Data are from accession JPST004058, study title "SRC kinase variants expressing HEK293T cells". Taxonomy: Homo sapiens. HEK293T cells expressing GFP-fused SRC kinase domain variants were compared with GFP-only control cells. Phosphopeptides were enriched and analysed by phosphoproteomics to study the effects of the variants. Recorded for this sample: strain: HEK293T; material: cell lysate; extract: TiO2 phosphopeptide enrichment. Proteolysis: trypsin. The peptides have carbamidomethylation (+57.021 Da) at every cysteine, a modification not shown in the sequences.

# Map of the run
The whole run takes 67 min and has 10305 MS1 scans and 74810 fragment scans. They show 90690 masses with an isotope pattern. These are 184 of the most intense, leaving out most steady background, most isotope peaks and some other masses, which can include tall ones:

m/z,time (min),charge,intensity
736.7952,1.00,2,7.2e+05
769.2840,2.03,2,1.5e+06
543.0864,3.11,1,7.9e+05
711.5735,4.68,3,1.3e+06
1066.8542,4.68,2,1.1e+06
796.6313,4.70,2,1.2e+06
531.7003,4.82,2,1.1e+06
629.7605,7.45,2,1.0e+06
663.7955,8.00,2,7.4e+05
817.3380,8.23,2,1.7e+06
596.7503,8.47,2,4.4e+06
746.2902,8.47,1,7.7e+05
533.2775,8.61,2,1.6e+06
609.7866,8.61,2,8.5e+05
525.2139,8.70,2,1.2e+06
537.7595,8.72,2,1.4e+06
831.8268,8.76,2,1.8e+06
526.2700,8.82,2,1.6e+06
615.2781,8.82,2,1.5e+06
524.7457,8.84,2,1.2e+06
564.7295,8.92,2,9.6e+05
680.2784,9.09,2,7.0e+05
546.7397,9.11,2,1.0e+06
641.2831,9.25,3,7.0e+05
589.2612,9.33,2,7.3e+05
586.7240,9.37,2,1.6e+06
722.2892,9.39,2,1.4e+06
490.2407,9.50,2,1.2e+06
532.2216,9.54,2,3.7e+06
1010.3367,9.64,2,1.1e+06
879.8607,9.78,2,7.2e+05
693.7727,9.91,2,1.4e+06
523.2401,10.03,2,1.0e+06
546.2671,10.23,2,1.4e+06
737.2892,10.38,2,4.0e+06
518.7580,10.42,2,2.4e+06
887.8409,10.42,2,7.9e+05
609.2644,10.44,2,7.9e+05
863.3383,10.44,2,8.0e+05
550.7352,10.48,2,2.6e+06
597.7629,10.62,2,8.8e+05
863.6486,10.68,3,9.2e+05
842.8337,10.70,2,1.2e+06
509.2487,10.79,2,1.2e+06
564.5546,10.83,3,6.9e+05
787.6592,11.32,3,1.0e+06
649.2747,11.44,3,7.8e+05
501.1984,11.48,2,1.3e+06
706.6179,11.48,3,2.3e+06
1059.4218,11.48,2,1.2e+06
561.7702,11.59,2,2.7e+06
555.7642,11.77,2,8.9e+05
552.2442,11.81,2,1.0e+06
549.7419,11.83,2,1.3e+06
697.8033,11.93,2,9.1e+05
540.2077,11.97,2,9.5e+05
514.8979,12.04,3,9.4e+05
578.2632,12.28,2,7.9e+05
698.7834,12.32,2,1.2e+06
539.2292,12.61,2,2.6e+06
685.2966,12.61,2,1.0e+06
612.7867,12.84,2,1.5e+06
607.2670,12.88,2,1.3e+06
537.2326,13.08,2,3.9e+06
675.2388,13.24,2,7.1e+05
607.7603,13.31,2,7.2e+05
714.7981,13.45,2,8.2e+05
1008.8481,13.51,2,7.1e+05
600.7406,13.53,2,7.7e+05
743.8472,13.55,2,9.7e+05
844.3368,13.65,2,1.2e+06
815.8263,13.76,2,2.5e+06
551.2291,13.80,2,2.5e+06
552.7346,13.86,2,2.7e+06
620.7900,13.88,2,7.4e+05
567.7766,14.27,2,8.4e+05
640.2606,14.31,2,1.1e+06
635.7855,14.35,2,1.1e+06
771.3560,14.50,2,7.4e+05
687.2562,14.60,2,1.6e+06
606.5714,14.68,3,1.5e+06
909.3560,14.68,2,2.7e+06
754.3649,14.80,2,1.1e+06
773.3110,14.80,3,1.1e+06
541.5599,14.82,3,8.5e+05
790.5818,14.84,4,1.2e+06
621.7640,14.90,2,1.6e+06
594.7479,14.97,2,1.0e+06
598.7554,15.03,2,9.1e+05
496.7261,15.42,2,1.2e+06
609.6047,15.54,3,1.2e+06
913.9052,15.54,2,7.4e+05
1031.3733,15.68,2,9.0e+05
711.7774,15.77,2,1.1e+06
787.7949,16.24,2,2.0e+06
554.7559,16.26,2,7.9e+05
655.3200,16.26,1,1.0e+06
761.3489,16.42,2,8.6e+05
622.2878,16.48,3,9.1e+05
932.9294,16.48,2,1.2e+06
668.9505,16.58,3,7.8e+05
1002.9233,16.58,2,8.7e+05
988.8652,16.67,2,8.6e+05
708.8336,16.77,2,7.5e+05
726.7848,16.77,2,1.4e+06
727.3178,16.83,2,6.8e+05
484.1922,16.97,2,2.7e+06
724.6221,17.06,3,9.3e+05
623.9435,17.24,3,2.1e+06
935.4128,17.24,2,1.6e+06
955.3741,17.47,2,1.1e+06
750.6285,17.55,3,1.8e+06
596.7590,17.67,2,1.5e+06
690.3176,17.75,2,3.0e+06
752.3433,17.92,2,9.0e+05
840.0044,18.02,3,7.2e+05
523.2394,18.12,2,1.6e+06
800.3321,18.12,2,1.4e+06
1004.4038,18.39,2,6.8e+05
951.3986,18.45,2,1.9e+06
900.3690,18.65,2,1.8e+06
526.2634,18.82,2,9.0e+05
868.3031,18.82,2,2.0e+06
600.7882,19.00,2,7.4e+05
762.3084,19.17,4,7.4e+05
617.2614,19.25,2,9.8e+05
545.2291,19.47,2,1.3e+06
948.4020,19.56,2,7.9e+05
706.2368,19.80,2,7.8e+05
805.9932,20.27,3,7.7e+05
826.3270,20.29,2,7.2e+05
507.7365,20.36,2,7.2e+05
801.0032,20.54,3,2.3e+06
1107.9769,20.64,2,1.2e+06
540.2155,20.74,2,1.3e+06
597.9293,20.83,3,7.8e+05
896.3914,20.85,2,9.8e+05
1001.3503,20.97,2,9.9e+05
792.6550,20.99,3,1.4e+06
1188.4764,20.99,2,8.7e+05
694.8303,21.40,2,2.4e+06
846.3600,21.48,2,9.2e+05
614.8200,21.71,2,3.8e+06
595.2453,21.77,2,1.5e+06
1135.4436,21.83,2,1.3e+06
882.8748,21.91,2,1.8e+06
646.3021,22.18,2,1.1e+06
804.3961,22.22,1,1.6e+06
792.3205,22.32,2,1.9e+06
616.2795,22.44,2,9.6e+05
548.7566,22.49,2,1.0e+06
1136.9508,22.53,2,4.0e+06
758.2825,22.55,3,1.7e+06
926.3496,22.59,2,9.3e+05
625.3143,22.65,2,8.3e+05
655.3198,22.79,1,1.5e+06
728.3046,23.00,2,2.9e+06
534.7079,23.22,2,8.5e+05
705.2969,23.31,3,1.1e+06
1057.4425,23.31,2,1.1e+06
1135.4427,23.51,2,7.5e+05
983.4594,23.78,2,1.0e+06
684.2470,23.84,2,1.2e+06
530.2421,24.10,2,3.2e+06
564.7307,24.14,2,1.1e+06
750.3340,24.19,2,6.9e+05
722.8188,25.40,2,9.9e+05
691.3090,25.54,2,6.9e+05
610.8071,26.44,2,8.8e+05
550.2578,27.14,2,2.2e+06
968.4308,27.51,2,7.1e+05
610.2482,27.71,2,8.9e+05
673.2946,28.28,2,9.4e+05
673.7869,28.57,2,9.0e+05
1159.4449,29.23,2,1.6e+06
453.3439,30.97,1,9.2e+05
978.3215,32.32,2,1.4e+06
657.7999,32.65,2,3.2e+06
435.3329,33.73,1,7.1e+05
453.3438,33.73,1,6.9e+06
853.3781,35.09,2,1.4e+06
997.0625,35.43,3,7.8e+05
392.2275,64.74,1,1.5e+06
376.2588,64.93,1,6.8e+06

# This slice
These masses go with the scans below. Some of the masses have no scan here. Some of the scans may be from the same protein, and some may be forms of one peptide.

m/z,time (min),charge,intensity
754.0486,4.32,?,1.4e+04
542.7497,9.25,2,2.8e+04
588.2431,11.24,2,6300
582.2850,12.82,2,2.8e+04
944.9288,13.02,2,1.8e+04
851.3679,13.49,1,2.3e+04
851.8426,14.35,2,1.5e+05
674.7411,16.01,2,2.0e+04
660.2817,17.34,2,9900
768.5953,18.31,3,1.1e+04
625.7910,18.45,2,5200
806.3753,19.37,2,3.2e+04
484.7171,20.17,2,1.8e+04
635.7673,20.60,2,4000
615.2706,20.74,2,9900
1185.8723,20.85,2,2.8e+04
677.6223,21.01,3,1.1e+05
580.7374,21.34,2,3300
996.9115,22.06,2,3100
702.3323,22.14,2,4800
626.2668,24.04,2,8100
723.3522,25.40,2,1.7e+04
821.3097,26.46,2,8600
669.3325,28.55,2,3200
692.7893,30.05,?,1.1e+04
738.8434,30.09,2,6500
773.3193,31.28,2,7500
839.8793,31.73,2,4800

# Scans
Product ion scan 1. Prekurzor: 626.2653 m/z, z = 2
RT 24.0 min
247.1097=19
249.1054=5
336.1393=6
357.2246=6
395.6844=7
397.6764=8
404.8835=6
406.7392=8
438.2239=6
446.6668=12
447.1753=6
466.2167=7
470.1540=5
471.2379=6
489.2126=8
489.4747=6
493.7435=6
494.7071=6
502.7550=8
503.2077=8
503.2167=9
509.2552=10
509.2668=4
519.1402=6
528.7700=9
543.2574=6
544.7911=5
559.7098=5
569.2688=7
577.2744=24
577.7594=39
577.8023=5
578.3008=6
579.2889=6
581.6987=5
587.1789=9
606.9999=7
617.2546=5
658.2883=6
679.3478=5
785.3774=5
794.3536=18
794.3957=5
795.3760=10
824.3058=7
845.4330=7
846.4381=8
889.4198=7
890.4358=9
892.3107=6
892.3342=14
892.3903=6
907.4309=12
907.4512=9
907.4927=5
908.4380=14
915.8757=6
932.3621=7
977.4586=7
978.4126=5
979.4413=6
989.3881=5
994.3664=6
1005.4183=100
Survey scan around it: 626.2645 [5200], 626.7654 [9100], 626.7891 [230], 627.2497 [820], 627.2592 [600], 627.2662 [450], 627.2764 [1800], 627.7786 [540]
Peak labels:
y2 247.1097
y8 994.3664
b4 509.2552
b7 892.3342
b7^2+ 446.6668
b8 1005.4183
b8^2+ 503.2077
b7-98 794.3536
b7-98^2+ 397.6764
b8-98 907.4309
precursor-98^2+ 577.2744
precursor-18^2+ 617.2546
b8-98 isotope 908.4380
Plausible peptides:
#1 TRHNS[+79.9663]TDLPM 0.70
#2 TRHNST[+79.9663]DLPM 0.25
The site of the modification is ambiguous.

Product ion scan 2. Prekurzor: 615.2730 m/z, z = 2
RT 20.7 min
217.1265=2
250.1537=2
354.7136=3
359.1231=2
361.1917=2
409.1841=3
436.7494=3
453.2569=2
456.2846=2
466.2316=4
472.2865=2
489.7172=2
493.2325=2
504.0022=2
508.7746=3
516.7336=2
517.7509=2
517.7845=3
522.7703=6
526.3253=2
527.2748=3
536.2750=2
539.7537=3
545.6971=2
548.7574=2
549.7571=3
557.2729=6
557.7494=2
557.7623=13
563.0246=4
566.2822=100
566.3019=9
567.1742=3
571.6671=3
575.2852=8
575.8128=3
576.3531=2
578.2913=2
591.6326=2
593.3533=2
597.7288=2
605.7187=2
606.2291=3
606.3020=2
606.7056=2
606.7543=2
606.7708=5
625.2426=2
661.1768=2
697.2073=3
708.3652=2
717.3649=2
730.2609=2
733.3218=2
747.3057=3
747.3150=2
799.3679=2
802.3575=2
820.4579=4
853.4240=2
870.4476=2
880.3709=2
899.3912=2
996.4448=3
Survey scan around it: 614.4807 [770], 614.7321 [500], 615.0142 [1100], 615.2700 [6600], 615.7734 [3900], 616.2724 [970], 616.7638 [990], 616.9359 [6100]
Peak labels:
y5 708.3652
y7^2+ 493.2325
y8^2+ 557.7494
b3 359.1231
y6-18 853.4240
y8-98^2+ 508.7746
y8-18^2+ 548.7574
b6-98 747.3057
precursor-98^2+ 566.2822
precursor-17^2+ 606.7543
Plausible peptides:
#1 DENYRS[+79.9663]LPR 0.65
#2 DENY[+79.9663]RSLPR 0.30
The site of the modification is ambiguous.

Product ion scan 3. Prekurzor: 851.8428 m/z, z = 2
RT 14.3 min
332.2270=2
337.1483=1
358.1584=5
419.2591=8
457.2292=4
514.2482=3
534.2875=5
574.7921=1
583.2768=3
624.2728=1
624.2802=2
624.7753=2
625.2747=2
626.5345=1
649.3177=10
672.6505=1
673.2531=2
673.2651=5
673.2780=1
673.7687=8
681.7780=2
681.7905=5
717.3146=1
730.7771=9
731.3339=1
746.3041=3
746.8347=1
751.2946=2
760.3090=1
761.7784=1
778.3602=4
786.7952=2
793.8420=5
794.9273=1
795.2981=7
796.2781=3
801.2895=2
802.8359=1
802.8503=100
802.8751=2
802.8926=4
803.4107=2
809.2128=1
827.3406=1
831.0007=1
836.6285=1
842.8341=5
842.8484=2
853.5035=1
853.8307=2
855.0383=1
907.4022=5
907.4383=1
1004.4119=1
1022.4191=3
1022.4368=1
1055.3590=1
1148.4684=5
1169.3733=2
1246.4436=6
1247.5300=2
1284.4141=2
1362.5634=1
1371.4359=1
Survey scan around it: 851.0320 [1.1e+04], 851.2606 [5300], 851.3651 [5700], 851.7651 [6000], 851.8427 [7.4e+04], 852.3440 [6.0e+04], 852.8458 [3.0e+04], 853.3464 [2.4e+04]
Peak labels:
y7 907.4022
y8 1022.4191
b7 796.2781
b11 1246.4436
y8-18 1004.4119
b6-98 583.2768
b11-98 1148.4684
precursor-98^2+ 802.8503
precursor-18^2+ 842.8341
internal VEE 358.1584
Plausible peptides:
#1 T[+79.9663]VEEAADLS[+79.9663]LGYM[+15.9949]K 0.40
#2 T[+79.9663]VEEAADLSLGY[+79.9663]M[+15.9949]K 0.15
The site of the modification is ambiguous.

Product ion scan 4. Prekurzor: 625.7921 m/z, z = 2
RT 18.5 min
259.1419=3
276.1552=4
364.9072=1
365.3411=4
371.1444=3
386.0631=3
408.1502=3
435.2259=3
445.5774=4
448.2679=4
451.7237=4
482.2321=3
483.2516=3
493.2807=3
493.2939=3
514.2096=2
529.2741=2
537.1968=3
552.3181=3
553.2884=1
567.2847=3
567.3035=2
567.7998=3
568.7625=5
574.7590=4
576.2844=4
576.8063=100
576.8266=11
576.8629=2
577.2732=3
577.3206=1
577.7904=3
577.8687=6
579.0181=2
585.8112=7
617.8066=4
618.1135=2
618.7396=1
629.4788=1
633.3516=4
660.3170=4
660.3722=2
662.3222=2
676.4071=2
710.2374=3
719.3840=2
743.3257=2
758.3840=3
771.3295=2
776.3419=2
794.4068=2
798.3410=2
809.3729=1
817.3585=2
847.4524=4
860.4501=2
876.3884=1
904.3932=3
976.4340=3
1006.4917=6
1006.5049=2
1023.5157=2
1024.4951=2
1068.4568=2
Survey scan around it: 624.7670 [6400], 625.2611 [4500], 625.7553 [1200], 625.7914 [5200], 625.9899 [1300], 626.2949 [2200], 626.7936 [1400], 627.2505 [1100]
Peak labels: no assignments
Plausible peptides: none found

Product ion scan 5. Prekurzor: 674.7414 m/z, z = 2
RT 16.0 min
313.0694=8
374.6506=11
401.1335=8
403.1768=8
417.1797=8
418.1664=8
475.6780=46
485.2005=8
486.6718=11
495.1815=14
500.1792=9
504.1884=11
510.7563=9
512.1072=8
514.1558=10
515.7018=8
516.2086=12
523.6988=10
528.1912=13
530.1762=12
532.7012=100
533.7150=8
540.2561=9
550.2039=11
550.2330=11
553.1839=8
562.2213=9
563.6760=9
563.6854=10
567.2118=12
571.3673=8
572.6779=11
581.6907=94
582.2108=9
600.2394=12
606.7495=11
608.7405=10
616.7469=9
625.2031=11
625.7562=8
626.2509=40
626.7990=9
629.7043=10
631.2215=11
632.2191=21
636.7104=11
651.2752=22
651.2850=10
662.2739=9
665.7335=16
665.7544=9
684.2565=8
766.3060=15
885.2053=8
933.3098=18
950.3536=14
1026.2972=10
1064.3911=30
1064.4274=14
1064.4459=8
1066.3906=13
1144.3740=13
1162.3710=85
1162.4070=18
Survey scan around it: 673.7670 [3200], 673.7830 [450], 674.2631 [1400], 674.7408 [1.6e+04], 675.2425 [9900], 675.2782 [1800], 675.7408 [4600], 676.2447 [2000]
Peak labels:
y4 550.2330
y5 651.2752
y6 766.3060
y7 933.3098
y9^2+ 553.1839
y10 1162.3710
y10^2+ 581.6907
y11^2+ 631.2215
y3-18 403.1768
y6-18^2+ 374.6506
y7-98^2+ 418.1664
y8-98 950.3536
y8-98^2+ 475.6780
y9-98^2+ 504.1884
y10-98 1064.3911
y10-18 1144.3740
y10-98^2+ 532.7012
y10-18^2+ 572.6779
b6-98 485.2005
precursor-98^2+ 625.7562
precursor-18^2+ 665.7335
Plausible peptides:
#1 SVGGDS[+79.9663]DTEDMR 0.99

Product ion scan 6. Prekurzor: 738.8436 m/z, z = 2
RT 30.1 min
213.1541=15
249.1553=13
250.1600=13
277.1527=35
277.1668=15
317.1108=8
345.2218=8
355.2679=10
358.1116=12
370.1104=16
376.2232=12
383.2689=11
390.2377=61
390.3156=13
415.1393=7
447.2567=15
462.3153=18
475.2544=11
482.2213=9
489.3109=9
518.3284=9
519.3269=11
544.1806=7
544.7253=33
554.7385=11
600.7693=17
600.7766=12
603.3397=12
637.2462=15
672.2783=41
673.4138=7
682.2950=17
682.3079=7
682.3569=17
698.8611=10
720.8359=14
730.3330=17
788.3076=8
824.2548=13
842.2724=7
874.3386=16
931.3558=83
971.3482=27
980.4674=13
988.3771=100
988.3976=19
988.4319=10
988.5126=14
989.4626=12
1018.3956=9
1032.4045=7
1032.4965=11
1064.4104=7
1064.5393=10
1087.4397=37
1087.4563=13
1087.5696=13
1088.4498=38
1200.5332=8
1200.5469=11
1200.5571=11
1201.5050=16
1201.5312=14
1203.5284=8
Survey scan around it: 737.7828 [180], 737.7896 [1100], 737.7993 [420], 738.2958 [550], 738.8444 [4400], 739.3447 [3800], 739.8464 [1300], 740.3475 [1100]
Peak labels:
y5 672.2783
y7 874.3386
y8 931.3558
y9 988.3771
y10 1087.4397
y11 1200.5332
y11^2+ 600.7693
y12^2+ 682.2950
b2 277.1527
b3 390.2377
b4 489.3109
b6 603.3397
y9-17 971.3482
a2 249.1553
precursor-17^2+ 730.3330
internal GGSD 317.1108
internal YIV 376.2232
y10 isotope 1088.4498
Plausible peptides:
#1 LYIVGGSDPY[+79.9663]GQK 0.99

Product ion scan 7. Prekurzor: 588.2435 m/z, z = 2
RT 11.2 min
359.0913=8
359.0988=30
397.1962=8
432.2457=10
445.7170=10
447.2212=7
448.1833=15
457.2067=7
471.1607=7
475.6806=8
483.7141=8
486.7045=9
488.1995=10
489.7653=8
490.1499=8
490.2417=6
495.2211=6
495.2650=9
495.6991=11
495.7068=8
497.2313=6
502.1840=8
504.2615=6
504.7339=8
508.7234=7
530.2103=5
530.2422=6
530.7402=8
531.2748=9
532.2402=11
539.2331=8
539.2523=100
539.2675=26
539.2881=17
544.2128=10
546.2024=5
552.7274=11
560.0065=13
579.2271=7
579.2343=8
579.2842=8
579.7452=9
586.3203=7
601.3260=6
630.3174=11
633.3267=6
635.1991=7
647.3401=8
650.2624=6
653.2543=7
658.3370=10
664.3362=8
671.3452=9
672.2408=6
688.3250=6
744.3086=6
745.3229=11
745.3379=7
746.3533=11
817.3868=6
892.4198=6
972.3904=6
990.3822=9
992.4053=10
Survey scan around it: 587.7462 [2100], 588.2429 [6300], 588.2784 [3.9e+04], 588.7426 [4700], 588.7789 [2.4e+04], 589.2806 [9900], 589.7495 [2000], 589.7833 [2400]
Peak labels:
y3 471.1607
y7 990.3822
y7^2+ 495.6991
y8^2+ 552.7274
b4 448.1833
y5-98 630.3174
y6-98 745.3379
y7-98 892.4198
y7-18 972.3904
y7-18^2+ 486.7045
y8-17^2+ 544.2128
precursor-98^2+ 539.2523
precursor-18^2+ 579.2343
Plausible peptides:
#1 ANFDKES[+79.9663]ER 0.99

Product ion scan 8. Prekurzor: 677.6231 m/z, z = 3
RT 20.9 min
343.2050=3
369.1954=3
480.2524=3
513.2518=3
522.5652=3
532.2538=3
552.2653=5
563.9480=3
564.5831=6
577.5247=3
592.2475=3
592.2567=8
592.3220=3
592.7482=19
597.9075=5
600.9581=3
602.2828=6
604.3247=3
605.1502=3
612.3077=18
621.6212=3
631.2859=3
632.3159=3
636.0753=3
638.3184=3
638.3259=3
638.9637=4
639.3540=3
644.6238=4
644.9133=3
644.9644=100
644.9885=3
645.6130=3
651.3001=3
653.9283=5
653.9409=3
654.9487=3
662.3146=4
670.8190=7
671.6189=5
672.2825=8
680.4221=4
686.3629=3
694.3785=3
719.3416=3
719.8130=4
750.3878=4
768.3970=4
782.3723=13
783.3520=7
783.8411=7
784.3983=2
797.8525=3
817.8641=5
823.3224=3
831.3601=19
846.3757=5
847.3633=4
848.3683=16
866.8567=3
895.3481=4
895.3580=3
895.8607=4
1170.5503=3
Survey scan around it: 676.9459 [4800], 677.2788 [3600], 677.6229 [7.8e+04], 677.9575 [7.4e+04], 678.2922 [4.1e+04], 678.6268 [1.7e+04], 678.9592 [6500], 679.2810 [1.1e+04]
Peak labels:
y10^2+ 592.2475
y13^2+ 783.3520
y14^2+ 866.8567
y15^2+ 895.3580
y17^3+ 653.9409
b8 848.3683
b11 1170.5503
b13^2+ 719.8130
y14-98^2+ 817.8641
y15-98^2+ 846.3757
b8-98 750.3878
b13-98^2+ 670.8190
b14-98^2+ 719.3416
b16-98^2+ 831.3601
precursor-98^3+ 644.9644
precursor-18^3+ 671.6189
y15^2+ isotope 895.8607
Plausible peptides:
#1 AGLGS[+79.9663]PERPPKTS[+79.9663]PGS[+79.9663]PR 0.75
#2 AGLGS[+79.9663]PERPPKT[+79.9663]SPGS[+79.9663]PR 0.10
The site of the modification is ambiguous.

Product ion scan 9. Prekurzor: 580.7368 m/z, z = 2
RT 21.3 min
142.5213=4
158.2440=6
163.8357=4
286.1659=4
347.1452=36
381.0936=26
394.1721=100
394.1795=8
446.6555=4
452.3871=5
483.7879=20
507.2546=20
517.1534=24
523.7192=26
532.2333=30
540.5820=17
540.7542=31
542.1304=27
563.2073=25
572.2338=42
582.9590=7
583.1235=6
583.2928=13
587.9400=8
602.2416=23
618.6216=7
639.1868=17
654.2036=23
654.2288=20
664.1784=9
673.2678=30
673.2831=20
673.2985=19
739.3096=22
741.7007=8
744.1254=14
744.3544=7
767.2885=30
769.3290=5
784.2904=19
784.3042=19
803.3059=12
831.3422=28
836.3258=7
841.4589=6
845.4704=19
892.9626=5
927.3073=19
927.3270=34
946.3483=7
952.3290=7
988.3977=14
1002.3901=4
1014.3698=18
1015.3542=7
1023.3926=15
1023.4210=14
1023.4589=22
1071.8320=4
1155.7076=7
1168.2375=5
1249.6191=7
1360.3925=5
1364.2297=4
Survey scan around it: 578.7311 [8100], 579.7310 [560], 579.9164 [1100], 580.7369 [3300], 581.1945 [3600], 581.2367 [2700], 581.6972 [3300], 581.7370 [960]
Peak labels:
y3 394.1721
y4 507.2546
y7 1023.3926
b2 381.0936
b4 654.2036
b5 767.2885
b6 927.3270
Plausible peptides:
#1 HY[+79.9663]CLLCSK 0.99

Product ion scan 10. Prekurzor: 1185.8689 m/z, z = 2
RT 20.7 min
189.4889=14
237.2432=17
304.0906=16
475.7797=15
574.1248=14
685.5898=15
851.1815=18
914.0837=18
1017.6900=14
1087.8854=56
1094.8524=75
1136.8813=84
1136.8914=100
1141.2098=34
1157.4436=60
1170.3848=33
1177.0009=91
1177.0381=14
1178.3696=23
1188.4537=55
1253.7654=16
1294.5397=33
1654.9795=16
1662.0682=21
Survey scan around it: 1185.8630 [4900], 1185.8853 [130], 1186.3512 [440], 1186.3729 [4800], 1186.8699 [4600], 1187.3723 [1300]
Peak labels: no assignments
Plausible peptides: no reliable match

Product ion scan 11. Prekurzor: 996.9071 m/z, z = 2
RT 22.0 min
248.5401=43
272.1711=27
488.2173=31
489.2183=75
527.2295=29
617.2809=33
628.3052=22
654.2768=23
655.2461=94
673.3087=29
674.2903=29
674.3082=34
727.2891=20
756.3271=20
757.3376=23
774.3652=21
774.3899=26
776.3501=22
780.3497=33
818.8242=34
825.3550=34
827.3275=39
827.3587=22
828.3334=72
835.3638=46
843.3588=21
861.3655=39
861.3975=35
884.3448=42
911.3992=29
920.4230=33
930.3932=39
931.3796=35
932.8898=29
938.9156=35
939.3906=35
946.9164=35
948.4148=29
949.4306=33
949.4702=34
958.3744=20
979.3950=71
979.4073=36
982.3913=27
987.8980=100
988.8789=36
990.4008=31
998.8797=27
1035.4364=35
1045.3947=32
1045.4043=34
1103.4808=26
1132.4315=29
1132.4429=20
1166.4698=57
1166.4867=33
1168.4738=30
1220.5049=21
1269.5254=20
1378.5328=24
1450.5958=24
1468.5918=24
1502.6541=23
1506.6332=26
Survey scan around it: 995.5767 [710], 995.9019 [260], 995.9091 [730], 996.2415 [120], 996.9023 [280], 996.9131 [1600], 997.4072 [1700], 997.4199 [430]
Peak labels:
y2 272.1711
y5 655.2461
y7 827.3275
y8 958.3744
y9 1045.4043
y10 1132.4315
y17^2+ 932.8898
b5 488.2173
b7 673.3087
b9 861.3655
b10 948.4148
b11 1035.4364
b12 1166.4867
y6-98 628.3052
b8-18 756.3271
b9-18 843.3588
b10-18 930.3932
b10-17 931.3796
b15-17 1450.5958
precursor-18^2+ 987.8980
Plausible peptides:
#1 GAVMEQGTSSSMTAESS[+79.9663]PR 0.90
#2 GAVMEQGTSSSMTAES[+79.9663]SPR 0.10
The site of the modification is ambiguous.

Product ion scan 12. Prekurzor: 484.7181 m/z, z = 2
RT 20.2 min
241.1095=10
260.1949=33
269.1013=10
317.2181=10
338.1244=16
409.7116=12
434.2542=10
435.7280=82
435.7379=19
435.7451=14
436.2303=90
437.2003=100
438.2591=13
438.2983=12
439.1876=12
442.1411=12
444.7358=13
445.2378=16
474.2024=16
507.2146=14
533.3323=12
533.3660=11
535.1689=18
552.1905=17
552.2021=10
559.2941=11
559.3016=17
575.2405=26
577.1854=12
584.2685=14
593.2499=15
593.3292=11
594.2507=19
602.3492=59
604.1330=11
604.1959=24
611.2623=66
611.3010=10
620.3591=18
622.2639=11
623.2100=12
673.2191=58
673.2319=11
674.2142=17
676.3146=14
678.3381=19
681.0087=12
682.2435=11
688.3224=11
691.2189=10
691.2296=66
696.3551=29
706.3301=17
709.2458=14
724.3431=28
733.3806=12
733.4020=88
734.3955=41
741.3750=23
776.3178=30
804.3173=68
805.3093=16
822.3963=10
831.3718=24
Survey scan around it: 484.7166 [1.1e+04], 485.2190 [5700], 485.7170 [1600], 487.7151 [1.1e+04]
Peak labels:
y2 260.1949
y4 434.2542
y5 533.3323
y7 831.3718
b4 535.1689
b6 709.2458
y6-98 602.3492
y7-98 733.3806
b3-98 338.1244
b4-98 437.2003
b5-18 604.1959
b6-98 611.2623
b6-18 691.2296
b7-98 724.3431
b7-18 804.3173
a2 241.1095
precursor-98^2+ 435.7280
precursor-98^2+ isotope 436.2303
Plausible peptides:
#1 HMS[+79.9663]VSSIK 0.98

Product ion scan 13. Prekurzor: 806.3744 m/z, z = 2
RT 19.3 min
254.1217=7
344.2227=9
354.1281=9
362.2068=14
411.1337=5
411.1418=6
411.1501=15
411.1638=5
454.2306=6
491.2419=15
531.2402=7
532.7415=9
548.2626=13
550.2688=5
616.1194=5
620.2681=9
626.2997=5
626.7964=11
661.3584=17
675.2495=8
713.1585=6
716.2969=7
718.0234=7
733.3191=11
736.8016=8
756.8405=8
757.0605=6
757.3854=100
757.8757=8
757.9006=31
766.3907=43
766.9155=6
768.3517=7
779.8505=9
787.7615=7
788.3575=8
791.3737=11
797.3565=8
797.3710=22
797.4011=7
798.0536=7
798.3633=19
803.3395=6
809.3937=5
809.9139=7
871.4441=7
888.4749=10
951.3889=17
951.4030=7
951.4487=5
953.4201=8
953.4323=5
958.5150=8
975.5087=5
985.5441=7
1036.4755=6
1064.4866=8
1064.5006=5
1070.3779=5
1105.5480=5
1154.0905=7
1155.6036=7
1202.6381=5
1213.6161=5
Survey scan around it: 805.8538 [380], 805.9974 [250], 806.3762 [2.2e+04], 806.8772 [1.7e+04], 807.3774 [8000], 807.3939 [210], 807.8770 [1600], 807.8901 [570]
Peak labels:
y3 362.2068
y4 491.2419
y5 548.2626
y6 661.3584
y8 888.4749
y9 975.5087
b3 411.1418
b8 951.3889
b9 1064.4866
b9^2+ 532.7415
b13^2+ 733.3191
y5-17 531.2402
y8-17 871.4441
b6-98 626.2997
a9 1036.4755
precursor-98^2+ 757.3854
precursor-18^2+ 797.3710
Plausible peptides:
#1 SRS[+79.9663]PESQVIGENTK 0.80
#2 S[+79.9663]RSPESQVIGENTK 0.15
The site of the modification is ambiguous.

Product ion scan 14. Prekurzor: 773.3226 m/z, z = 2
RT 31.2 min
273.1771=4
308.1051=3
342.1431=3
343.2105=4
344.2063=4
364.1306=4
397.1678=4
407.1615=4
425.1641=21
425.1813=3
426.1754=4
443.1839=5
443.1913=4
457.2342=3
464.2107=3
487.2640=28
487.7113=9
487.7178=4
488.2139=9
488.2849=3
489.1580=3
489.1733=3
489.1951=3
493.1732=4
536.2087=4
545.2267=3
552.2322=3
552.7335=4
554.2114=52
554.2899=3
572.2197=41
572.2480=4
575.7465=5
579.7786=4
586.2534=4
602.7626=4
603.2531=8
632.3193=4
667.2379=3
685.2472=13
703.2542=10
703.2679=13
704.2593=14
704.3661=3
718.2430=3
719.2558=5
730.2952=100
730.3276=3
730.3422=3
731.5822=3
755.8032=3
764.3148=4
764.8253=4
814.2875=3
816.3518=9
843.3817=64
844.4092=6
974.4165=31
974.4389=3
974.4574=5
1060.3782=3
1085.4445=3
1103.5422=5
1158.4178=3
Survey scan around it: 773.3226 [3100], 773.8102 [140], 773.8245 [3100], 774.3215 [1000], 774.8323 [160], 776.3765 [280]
Peak labels:
y3 343.2105
y5 487.2640
y6 730.2952
y7 843.3817
y8 974.4165
y8^2+ 487.7113
y9^2+ 552.2322
y10^2+ 602.7626
b4 443.1839
b5 572.2197
b6 703.2542
b7 816.3518
y9-18 1085.4445
b4-18 425.1641
b5-18 554.2114
b6-18 685.2472
precursor-18^2+ 764.3148
y8^2+ isotope 488.2139
y9^2+ isotope 552.7335
Plausible peptides:
#1 [-17.0265]-QTETEMLY[+79.9663]GSAPR 0.99

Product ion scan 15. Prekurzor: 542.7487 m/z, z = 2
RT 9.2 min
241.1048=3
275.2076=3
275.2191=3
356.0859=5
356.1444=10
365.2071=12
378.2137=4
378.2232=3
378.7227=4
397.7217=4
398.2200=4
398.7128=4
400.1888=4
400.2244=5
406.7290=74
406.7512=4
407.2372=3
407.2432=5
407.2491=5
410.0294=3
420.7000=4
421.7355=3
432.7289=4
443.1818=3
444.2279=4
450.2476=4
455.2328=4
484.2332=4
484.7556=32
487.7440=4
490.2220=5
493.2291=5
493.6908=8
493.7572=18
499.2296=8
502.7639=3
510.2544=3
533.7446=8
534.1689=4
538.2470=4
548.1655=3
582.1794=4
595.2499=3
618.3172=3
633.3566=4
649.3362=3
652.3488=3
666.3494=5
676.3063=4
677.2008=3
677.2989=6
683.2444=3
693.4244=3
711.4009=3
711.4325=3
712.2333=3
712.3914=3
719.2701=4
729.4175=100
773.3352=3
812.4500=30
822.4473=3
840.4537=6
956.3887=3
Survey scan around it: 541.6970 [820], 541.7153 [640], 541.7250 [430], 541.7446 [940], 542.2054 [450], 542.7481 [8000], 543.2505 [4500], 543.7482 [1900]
Peak labels:
y2 275.2076
y6 729.4175
y6^2+ 365.2071
y8^2+ 499.2296
b3 356.0859
b5 582.1794
y6-18 711.4009
y6-17 712.3914
y7-98 812.4500
y7-98^2+ 406.7290
y8-98^2+ 450.2476
y8-18^2+ 490.2220
precursor-98^2+ 493.7572
precursor-18^2+ 533.7446
internal PEE 356.1444
Plausible peptides:
#1 SST[+79.9663]PEEVKK 0.95

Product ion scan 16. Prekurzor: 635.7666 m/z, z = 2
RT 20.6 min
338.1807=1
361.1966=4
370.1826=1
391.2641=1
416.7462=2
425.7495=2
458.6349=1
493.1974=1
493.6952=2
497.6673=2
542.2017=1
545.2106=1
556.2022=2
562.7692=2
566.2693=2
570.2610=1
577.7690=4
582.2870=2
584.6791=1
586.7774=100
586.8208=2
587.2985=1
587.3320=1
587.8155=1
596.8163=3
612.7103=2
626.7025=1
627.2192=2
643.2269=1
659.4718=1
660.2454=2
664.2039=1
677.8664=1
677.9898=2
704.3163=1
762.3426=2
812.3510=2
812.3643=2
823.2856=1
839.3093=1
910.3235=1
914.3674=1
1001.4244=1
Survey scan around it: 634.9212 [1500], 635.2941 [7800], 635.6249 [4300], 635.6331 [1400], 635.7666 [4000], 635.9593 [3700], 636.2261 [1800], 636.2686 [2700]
Peak labels:
y2 361.1966
y7^2+ 493.1974
b8 910.3235
y6-17 839.3093
y8-17^2+ 542.2017
b8-98 812.3510
precursor-98^2+ 586.7774
Plausible peptides:
#1 GLDEDRGS[+79.9663]WR 0.60

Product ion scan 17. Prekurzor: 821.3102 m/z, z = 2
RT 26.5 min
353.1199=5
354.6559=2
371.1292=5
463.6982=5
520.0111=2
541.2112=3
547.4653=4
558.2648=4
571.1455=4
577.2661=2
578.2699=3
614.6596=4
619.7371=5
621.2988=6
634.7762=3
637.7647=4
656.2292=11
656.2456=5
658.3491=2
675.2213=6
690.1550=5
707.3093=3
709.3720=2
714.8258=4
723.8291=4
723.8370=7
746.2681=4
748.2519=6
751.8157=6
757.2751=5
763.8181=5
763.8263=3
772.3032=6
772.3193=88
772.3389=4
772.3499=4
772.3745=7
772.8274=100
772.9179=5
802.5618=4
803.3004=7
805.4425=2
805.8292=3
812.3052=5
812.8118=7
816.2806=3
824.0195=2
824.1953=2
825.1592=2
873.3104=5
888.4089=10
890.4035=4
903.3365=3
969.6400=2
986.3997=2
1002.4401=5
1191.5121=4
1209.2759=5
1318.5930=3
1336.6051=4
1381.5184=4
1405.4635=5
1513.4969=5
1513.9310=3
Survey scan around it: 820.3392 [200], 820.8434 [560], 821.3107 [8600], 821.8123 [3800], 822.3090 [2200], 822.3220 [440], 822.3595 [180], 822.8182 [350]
Peak labels:
y4 577.2661
y6 873.3104
y7 986.3997
y12 1513.4969
y12^2+ 757.2751
b3 353.1199
b5 541.2112
b6 656.2292
b12^2+ 748.2519
y7-98 888.4089
y10-98 1191.5121
b6-98 558.2648
b11-17^2+ 675.2213
precursor-98^2+ 772.3193
precursor-18^2+ 812.3052
precursor-17^2+ 812.8118
Plausible peptides:
#1 KGS[+79.9663]STDIS[+79.9663]EDWEK 0.75
#2 KGSS[+79.9663]TDIS[+79.9663]EDWEK 0.15
#3 KGSST[+79.9663]DIS[+79.9663]EDWEK 0.10
The site of the modification is ambiguous.

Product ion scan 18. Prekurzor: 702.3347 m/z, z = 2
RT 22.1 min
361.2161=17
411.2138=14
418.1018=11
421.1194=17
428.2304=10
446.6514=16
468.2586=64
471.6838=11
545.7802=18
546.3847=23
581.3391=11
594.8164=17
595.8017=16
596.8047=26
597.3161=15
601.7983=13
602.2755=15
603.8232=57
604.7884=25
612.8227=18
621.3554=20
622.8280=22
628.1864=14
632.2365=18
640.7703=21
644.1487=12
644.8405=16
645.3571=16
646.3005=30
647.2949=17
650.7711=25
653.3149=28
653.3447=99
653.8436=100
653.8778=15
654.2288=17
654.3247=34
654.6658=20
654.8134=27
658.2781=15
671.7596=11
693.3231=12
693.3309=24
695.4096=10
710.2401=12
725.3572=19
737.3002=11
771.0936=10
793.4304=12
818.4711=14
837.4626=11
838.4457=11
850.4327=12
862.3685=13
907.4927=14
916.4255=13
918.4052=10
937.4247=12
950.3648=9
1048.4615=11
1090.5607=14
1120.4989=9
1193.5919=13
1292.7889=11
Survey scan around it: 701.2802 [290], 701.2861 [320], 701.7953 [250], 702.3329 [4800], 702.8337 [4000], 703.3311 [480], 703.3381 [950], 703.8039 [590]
Peak labels:
y4 468.2586
y5 581.3391
y8 916.4255
y11^2+ 602.2755
b11 1120.4989
y12-98^2+ 596.8047
b8-98 725.3572
b9-98 838.4457
b9-18 918.4052
precursor-98^2+ 653.3447
precursor-18^2+ 693.3231
precursor-98^2+ isotope 653.8436
Plausible peptides:
#1 ISAESPT[+79.9663]GLPSHK 0.75
#2 ISAES[+79.9663]PTGLPSHK 0.20
The site of the modification is ambiguous.

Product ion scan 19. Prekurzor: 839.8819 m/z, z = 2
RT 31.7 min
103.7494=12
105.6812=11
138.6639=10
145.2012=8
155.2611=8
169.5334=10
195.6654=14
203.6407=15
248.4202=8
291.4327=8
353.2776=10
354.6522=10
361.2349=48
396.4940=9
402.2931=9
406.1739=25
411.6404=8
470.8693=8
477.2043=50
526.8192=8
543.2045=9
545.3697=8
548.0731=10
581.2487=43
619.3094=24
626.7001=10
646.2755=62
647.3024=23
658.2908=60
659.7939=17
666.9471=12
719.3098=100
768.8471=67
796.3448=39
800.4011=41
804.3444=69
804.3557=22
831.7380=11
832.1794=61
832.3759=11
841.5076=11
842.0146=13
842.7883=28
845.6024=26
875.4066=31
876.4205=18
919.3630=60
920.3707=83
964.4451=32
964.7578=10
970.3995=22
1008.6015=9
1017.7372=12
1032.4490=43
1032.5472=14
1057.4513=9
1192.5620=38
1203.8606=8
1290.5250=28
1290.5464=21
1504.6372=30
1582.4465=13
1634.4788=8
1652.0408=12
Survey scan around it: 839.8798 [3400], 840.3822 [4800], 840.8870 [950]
Peak labels:
y5 804.3444
y6 919.3630
y7 1032.4490
y8^2+ 581.2487
y9 1290.5464
y10^2+ 719.3098
y11^2+ 768.8471
y12^2+ 804.3557
b6 647.3024
b8 875.4066
b12 1504.6372
a6 619.3094
Plausible peptides:
#1 AAVFEEIDTY[+79.9663]ERR 0.99

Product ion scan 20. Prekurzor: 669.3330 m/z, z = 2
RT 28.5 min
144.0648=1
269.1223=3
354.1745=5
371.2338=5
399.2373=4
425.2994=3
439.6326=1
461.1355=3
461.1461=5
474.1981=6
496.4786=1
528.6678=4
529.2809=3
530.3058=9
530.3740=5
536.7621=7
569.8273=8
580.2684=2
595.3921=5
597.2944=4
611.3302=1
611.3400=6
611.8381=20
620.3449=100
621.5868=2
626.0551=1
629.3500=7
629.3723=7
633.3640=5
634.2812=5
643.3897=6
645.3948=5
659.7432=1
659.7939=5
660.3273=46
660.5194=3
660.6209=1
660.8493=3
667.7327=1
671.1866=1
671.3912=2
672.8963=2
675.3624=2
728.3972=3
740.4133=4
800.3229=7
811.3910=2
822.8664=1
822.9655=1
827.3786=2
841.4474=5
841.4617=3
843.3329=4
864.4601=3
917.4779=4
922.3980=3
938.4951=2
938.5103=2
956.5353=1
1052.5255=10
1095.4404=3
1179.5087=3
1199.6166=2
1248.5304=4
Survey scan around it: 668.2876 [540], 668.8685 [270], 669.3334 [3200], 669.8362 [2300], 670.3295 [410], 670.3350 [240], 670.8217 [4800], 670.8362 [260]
Peak labels:
y4 530.3058
y5 643.3897
y8 1052.5255
b3 399.2373
b7 922.3980
y7-98 841.4474
b2-17 269.1223
b5-98 597.2944
a3 371.2338
precursor-98^2+ 620.3449
precursor-18^2+ 660.3273
Plausible peptides:
#1 ERLES[+79.9663]LNIQR 0.99

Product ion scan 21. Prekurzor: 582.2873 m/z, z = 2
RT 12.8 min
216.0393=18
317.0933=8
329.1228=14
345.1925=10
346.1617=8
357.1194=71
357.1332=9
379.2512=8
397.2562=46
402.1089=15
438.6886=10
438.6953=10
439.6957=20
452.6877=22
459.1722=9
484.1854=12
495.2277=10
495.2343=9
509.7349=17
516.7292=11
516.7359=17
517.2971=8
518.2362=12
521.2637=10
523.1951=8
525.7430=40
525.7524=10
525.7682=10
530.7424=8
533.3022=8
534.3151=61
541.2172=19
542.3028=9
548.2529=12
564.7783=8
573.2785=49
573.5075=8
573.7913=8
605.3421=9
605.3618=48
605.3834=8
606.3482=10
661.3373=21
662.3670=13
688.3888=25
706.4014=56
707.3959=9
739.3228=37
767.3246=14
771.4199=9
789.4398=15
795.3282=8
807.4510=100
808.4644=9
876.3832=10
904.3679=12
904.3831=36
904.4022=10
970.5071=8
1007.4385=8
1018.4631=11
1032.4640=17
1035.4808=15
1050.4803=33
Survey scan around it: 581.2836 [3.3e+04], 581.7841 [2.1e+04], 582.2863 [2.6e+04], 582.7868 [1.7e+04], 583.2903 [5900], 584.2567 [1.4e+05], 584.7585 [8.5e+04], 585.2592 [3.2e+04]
Peak labels:
y3 397.2562
y4 534.3151
y5 605.3421
y6 706.4014
y7 807.4510
y8 1050.4803
y8^2+ 525.7430
b2 357.1194
b6 767.3246
b7 904.3679
b7^2+ 452.6877
y4-17 517.2971
y6-18 688.3888
y6-17^2+ 345.1925
y7-18 789.4398
y8-18 1032.4640
y8-18^2+ 516.7359
a2 329.1228
a6 739.3228
a7 876.3832
precursor-98^2+ 533.3022
precursor-18^2+ 573.2785
internal AHH 346.1617
Plausible peptides:
#1 LY[+79.9663]TTAHHLK 0.99

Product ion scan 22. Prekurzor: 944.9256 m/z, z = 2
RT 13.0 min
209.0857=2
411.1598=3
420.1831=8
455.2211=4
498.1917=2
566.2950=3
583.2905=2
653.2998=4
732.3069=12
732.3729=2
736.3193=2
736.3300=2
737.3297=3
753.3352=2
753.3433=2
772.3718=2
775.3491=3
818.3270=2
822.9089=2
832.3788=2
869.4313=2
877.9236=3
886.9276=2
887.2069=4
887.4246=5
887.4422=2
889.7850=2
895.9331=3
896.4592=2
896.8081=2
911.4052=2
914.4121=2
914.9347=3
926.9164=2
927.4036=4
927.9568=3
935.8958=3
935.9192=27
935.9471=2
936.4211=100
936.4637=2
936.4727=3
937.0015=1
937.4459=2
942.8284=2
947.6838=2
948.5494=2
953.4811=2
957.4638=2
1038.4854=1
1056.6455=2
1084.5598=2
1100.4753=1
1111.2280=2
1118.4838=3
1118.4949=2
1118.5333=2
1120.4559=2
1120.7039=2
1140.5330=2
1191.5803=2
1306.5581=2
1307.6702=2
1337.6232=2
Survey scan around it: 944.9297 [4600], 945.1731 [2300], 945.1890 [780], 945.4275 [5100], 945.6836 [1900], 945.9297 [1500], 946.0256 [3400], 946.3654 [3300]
Peak labels:
y3 411.1598
y4 498.1917
y6 732.3069
y10 1118.4838
y12 1306.5581
y14^2+ 753.3352
y16^2+ 832.3788
b5 455.2211
b6 583.2905
y10-18 1100.4753
b7-17 653.2998
b8-18 753.3433
b10-18 937.4459
b11-18 1038.4854
b12-17 1140.5330
precursor-98^2+ 895.9331
precursor-18^2+ 935.9192
precursor-17^2+ 936.4211
Plausible peptides:
#1 QPASAQSTPSTTPHSS[+79.9663]PK 0.80
#2 QPASAQSTPSTTPHS[+79.9663]SPK 0.10
The site of the modification is ambiguous.

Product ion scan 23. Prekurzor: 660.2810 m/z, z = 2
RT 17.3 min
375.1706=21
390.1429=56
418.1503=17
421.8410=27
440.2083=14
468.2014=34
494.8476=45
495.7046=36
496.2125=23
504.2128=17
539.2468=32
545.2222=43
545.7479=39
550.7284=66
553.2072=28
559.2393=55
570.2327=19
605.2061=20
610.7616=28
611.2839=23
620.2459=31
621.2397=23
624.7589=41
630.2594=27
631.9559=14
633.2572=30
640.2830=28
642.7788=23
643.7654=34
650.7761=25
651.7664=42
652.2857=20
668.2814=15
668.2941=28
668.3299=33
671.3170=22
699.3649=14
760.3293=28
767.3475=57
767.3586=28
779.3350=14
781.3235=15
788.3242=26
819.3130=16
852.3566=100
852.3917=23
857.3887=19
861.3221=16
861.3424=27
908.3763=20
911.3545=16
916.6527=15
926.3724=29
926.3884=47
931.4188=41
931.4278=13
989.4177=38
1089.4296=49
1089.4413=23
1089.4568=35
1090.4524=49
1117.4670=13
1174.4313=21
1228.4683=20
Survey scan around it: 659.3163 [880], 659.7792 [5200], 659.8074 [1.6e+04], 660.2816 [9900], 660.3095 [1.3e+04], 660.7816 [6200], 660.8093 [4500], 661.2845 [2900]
Peak labels:
y2 390.1429
y3 553.2072
y4 652.2857
y5 781.3235
y6 852.3566
y7 989.4177
y8 1117.4670
y8^2+ 559.2393
y9^2+ 624.7589
b4 468.2014
b5 539.2468
b6 668.2814
b7 767.3475
y8-17^2+ 550.7284
b7-18^2+ 375.1706
a4 440.2083
a6 640.2830
precursor-98^2+ 611.2839
precursor-17^2+ 651.7664
Plausible peptides:
#1 AMQHAEVYY[+79.9663]K 0.95

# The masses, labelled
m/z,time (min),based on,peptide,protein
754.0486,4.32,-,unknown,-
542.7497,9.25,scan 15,SST[+79.9663]PEEVKK,CFL1
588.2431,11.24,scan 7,ANFDKES[+79.9663]ER,KPNB1
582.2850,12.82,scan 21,LY[+79.9663]TTAHHLK,ZNF143 (or a close relative)
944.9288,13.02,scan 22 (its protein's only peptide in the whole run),QPASAQSTPSTTPHSS[+79.9663]PK (site uncertain),KIAA1191 (rests on one peptide)
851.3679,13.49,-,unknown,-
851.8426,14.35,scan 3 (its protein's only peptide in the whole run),T[+79.9663]VEEAADLS[+79.9663]LGYM[+15.9949]K (only a guess),"ASRGL1, if the peptide is right (rests on one peptide)"
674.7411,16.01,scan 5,SVGGDS[+79.9663]DTEDMR,TASOR
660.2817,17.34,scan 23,AMQHAEVYY[+79.9663]K,PBDC1
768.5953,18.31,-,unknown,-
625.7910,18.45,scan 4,unknown,-
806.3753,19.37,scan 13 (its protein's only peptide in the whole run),SRS[+79.9663]PESQVIGENTK (site uncertain),ZRANB2 (rests on one peptide)
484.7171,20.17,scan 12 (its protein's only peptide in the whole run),HMS[+79.9663]VSSIK,RPA2 (rests on one peptide)
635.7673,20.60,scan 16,GLDEDRGS[+79.9663]WR (uncertain),"EIF3A, if the peptide is right"
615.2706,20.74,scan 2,DENYRS[+79.9663]LPR (site uncertain),PARD3
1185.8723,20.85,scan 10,unknown,-
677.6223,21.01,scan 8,AGLGS[+79.9663]PERPPKTS[+79.9663]PGS[+79.9663]PR (site uncertain),CCDC86
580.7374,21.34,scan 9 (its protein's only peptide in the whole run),HY[+79.9663]CLLCSK,ZNF646 (rests on one peptide)
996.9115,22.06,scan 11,GAVMEQGTSSSMTAESS[+79.9663]PR (site uncertain),WNK2
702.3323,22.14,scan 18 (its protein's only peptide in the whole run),ISAESPT[+79.9663]GLPSHK (site uncertain),SYTL4 (rests on one peptide)
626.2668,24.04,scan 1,TRHNS[+79.9663]TDLPM (site uncertain),FRS2
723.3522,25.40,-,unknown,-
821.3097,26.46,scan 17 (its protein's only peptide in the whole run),KGS[+79.9663]STDIS[+79.9663]EDWEK (site uncertain),BSDC1 (rests on one peptide)
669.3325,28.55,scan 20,ERLES[+79.9663]LNIQR,EIF3A
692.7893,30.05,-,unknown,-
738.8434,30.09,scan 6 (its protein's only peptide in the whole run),LYIVGGSDPY[+79.9663]GQK,IVNS1ABP (rests on one peptide)
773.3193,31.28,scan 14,[-17.0265]-QTETEMLY[+79.9663]GSAPR,PRC1
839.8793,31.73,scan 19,AAVFEEIDTY[+79.9663]ERR,EDC3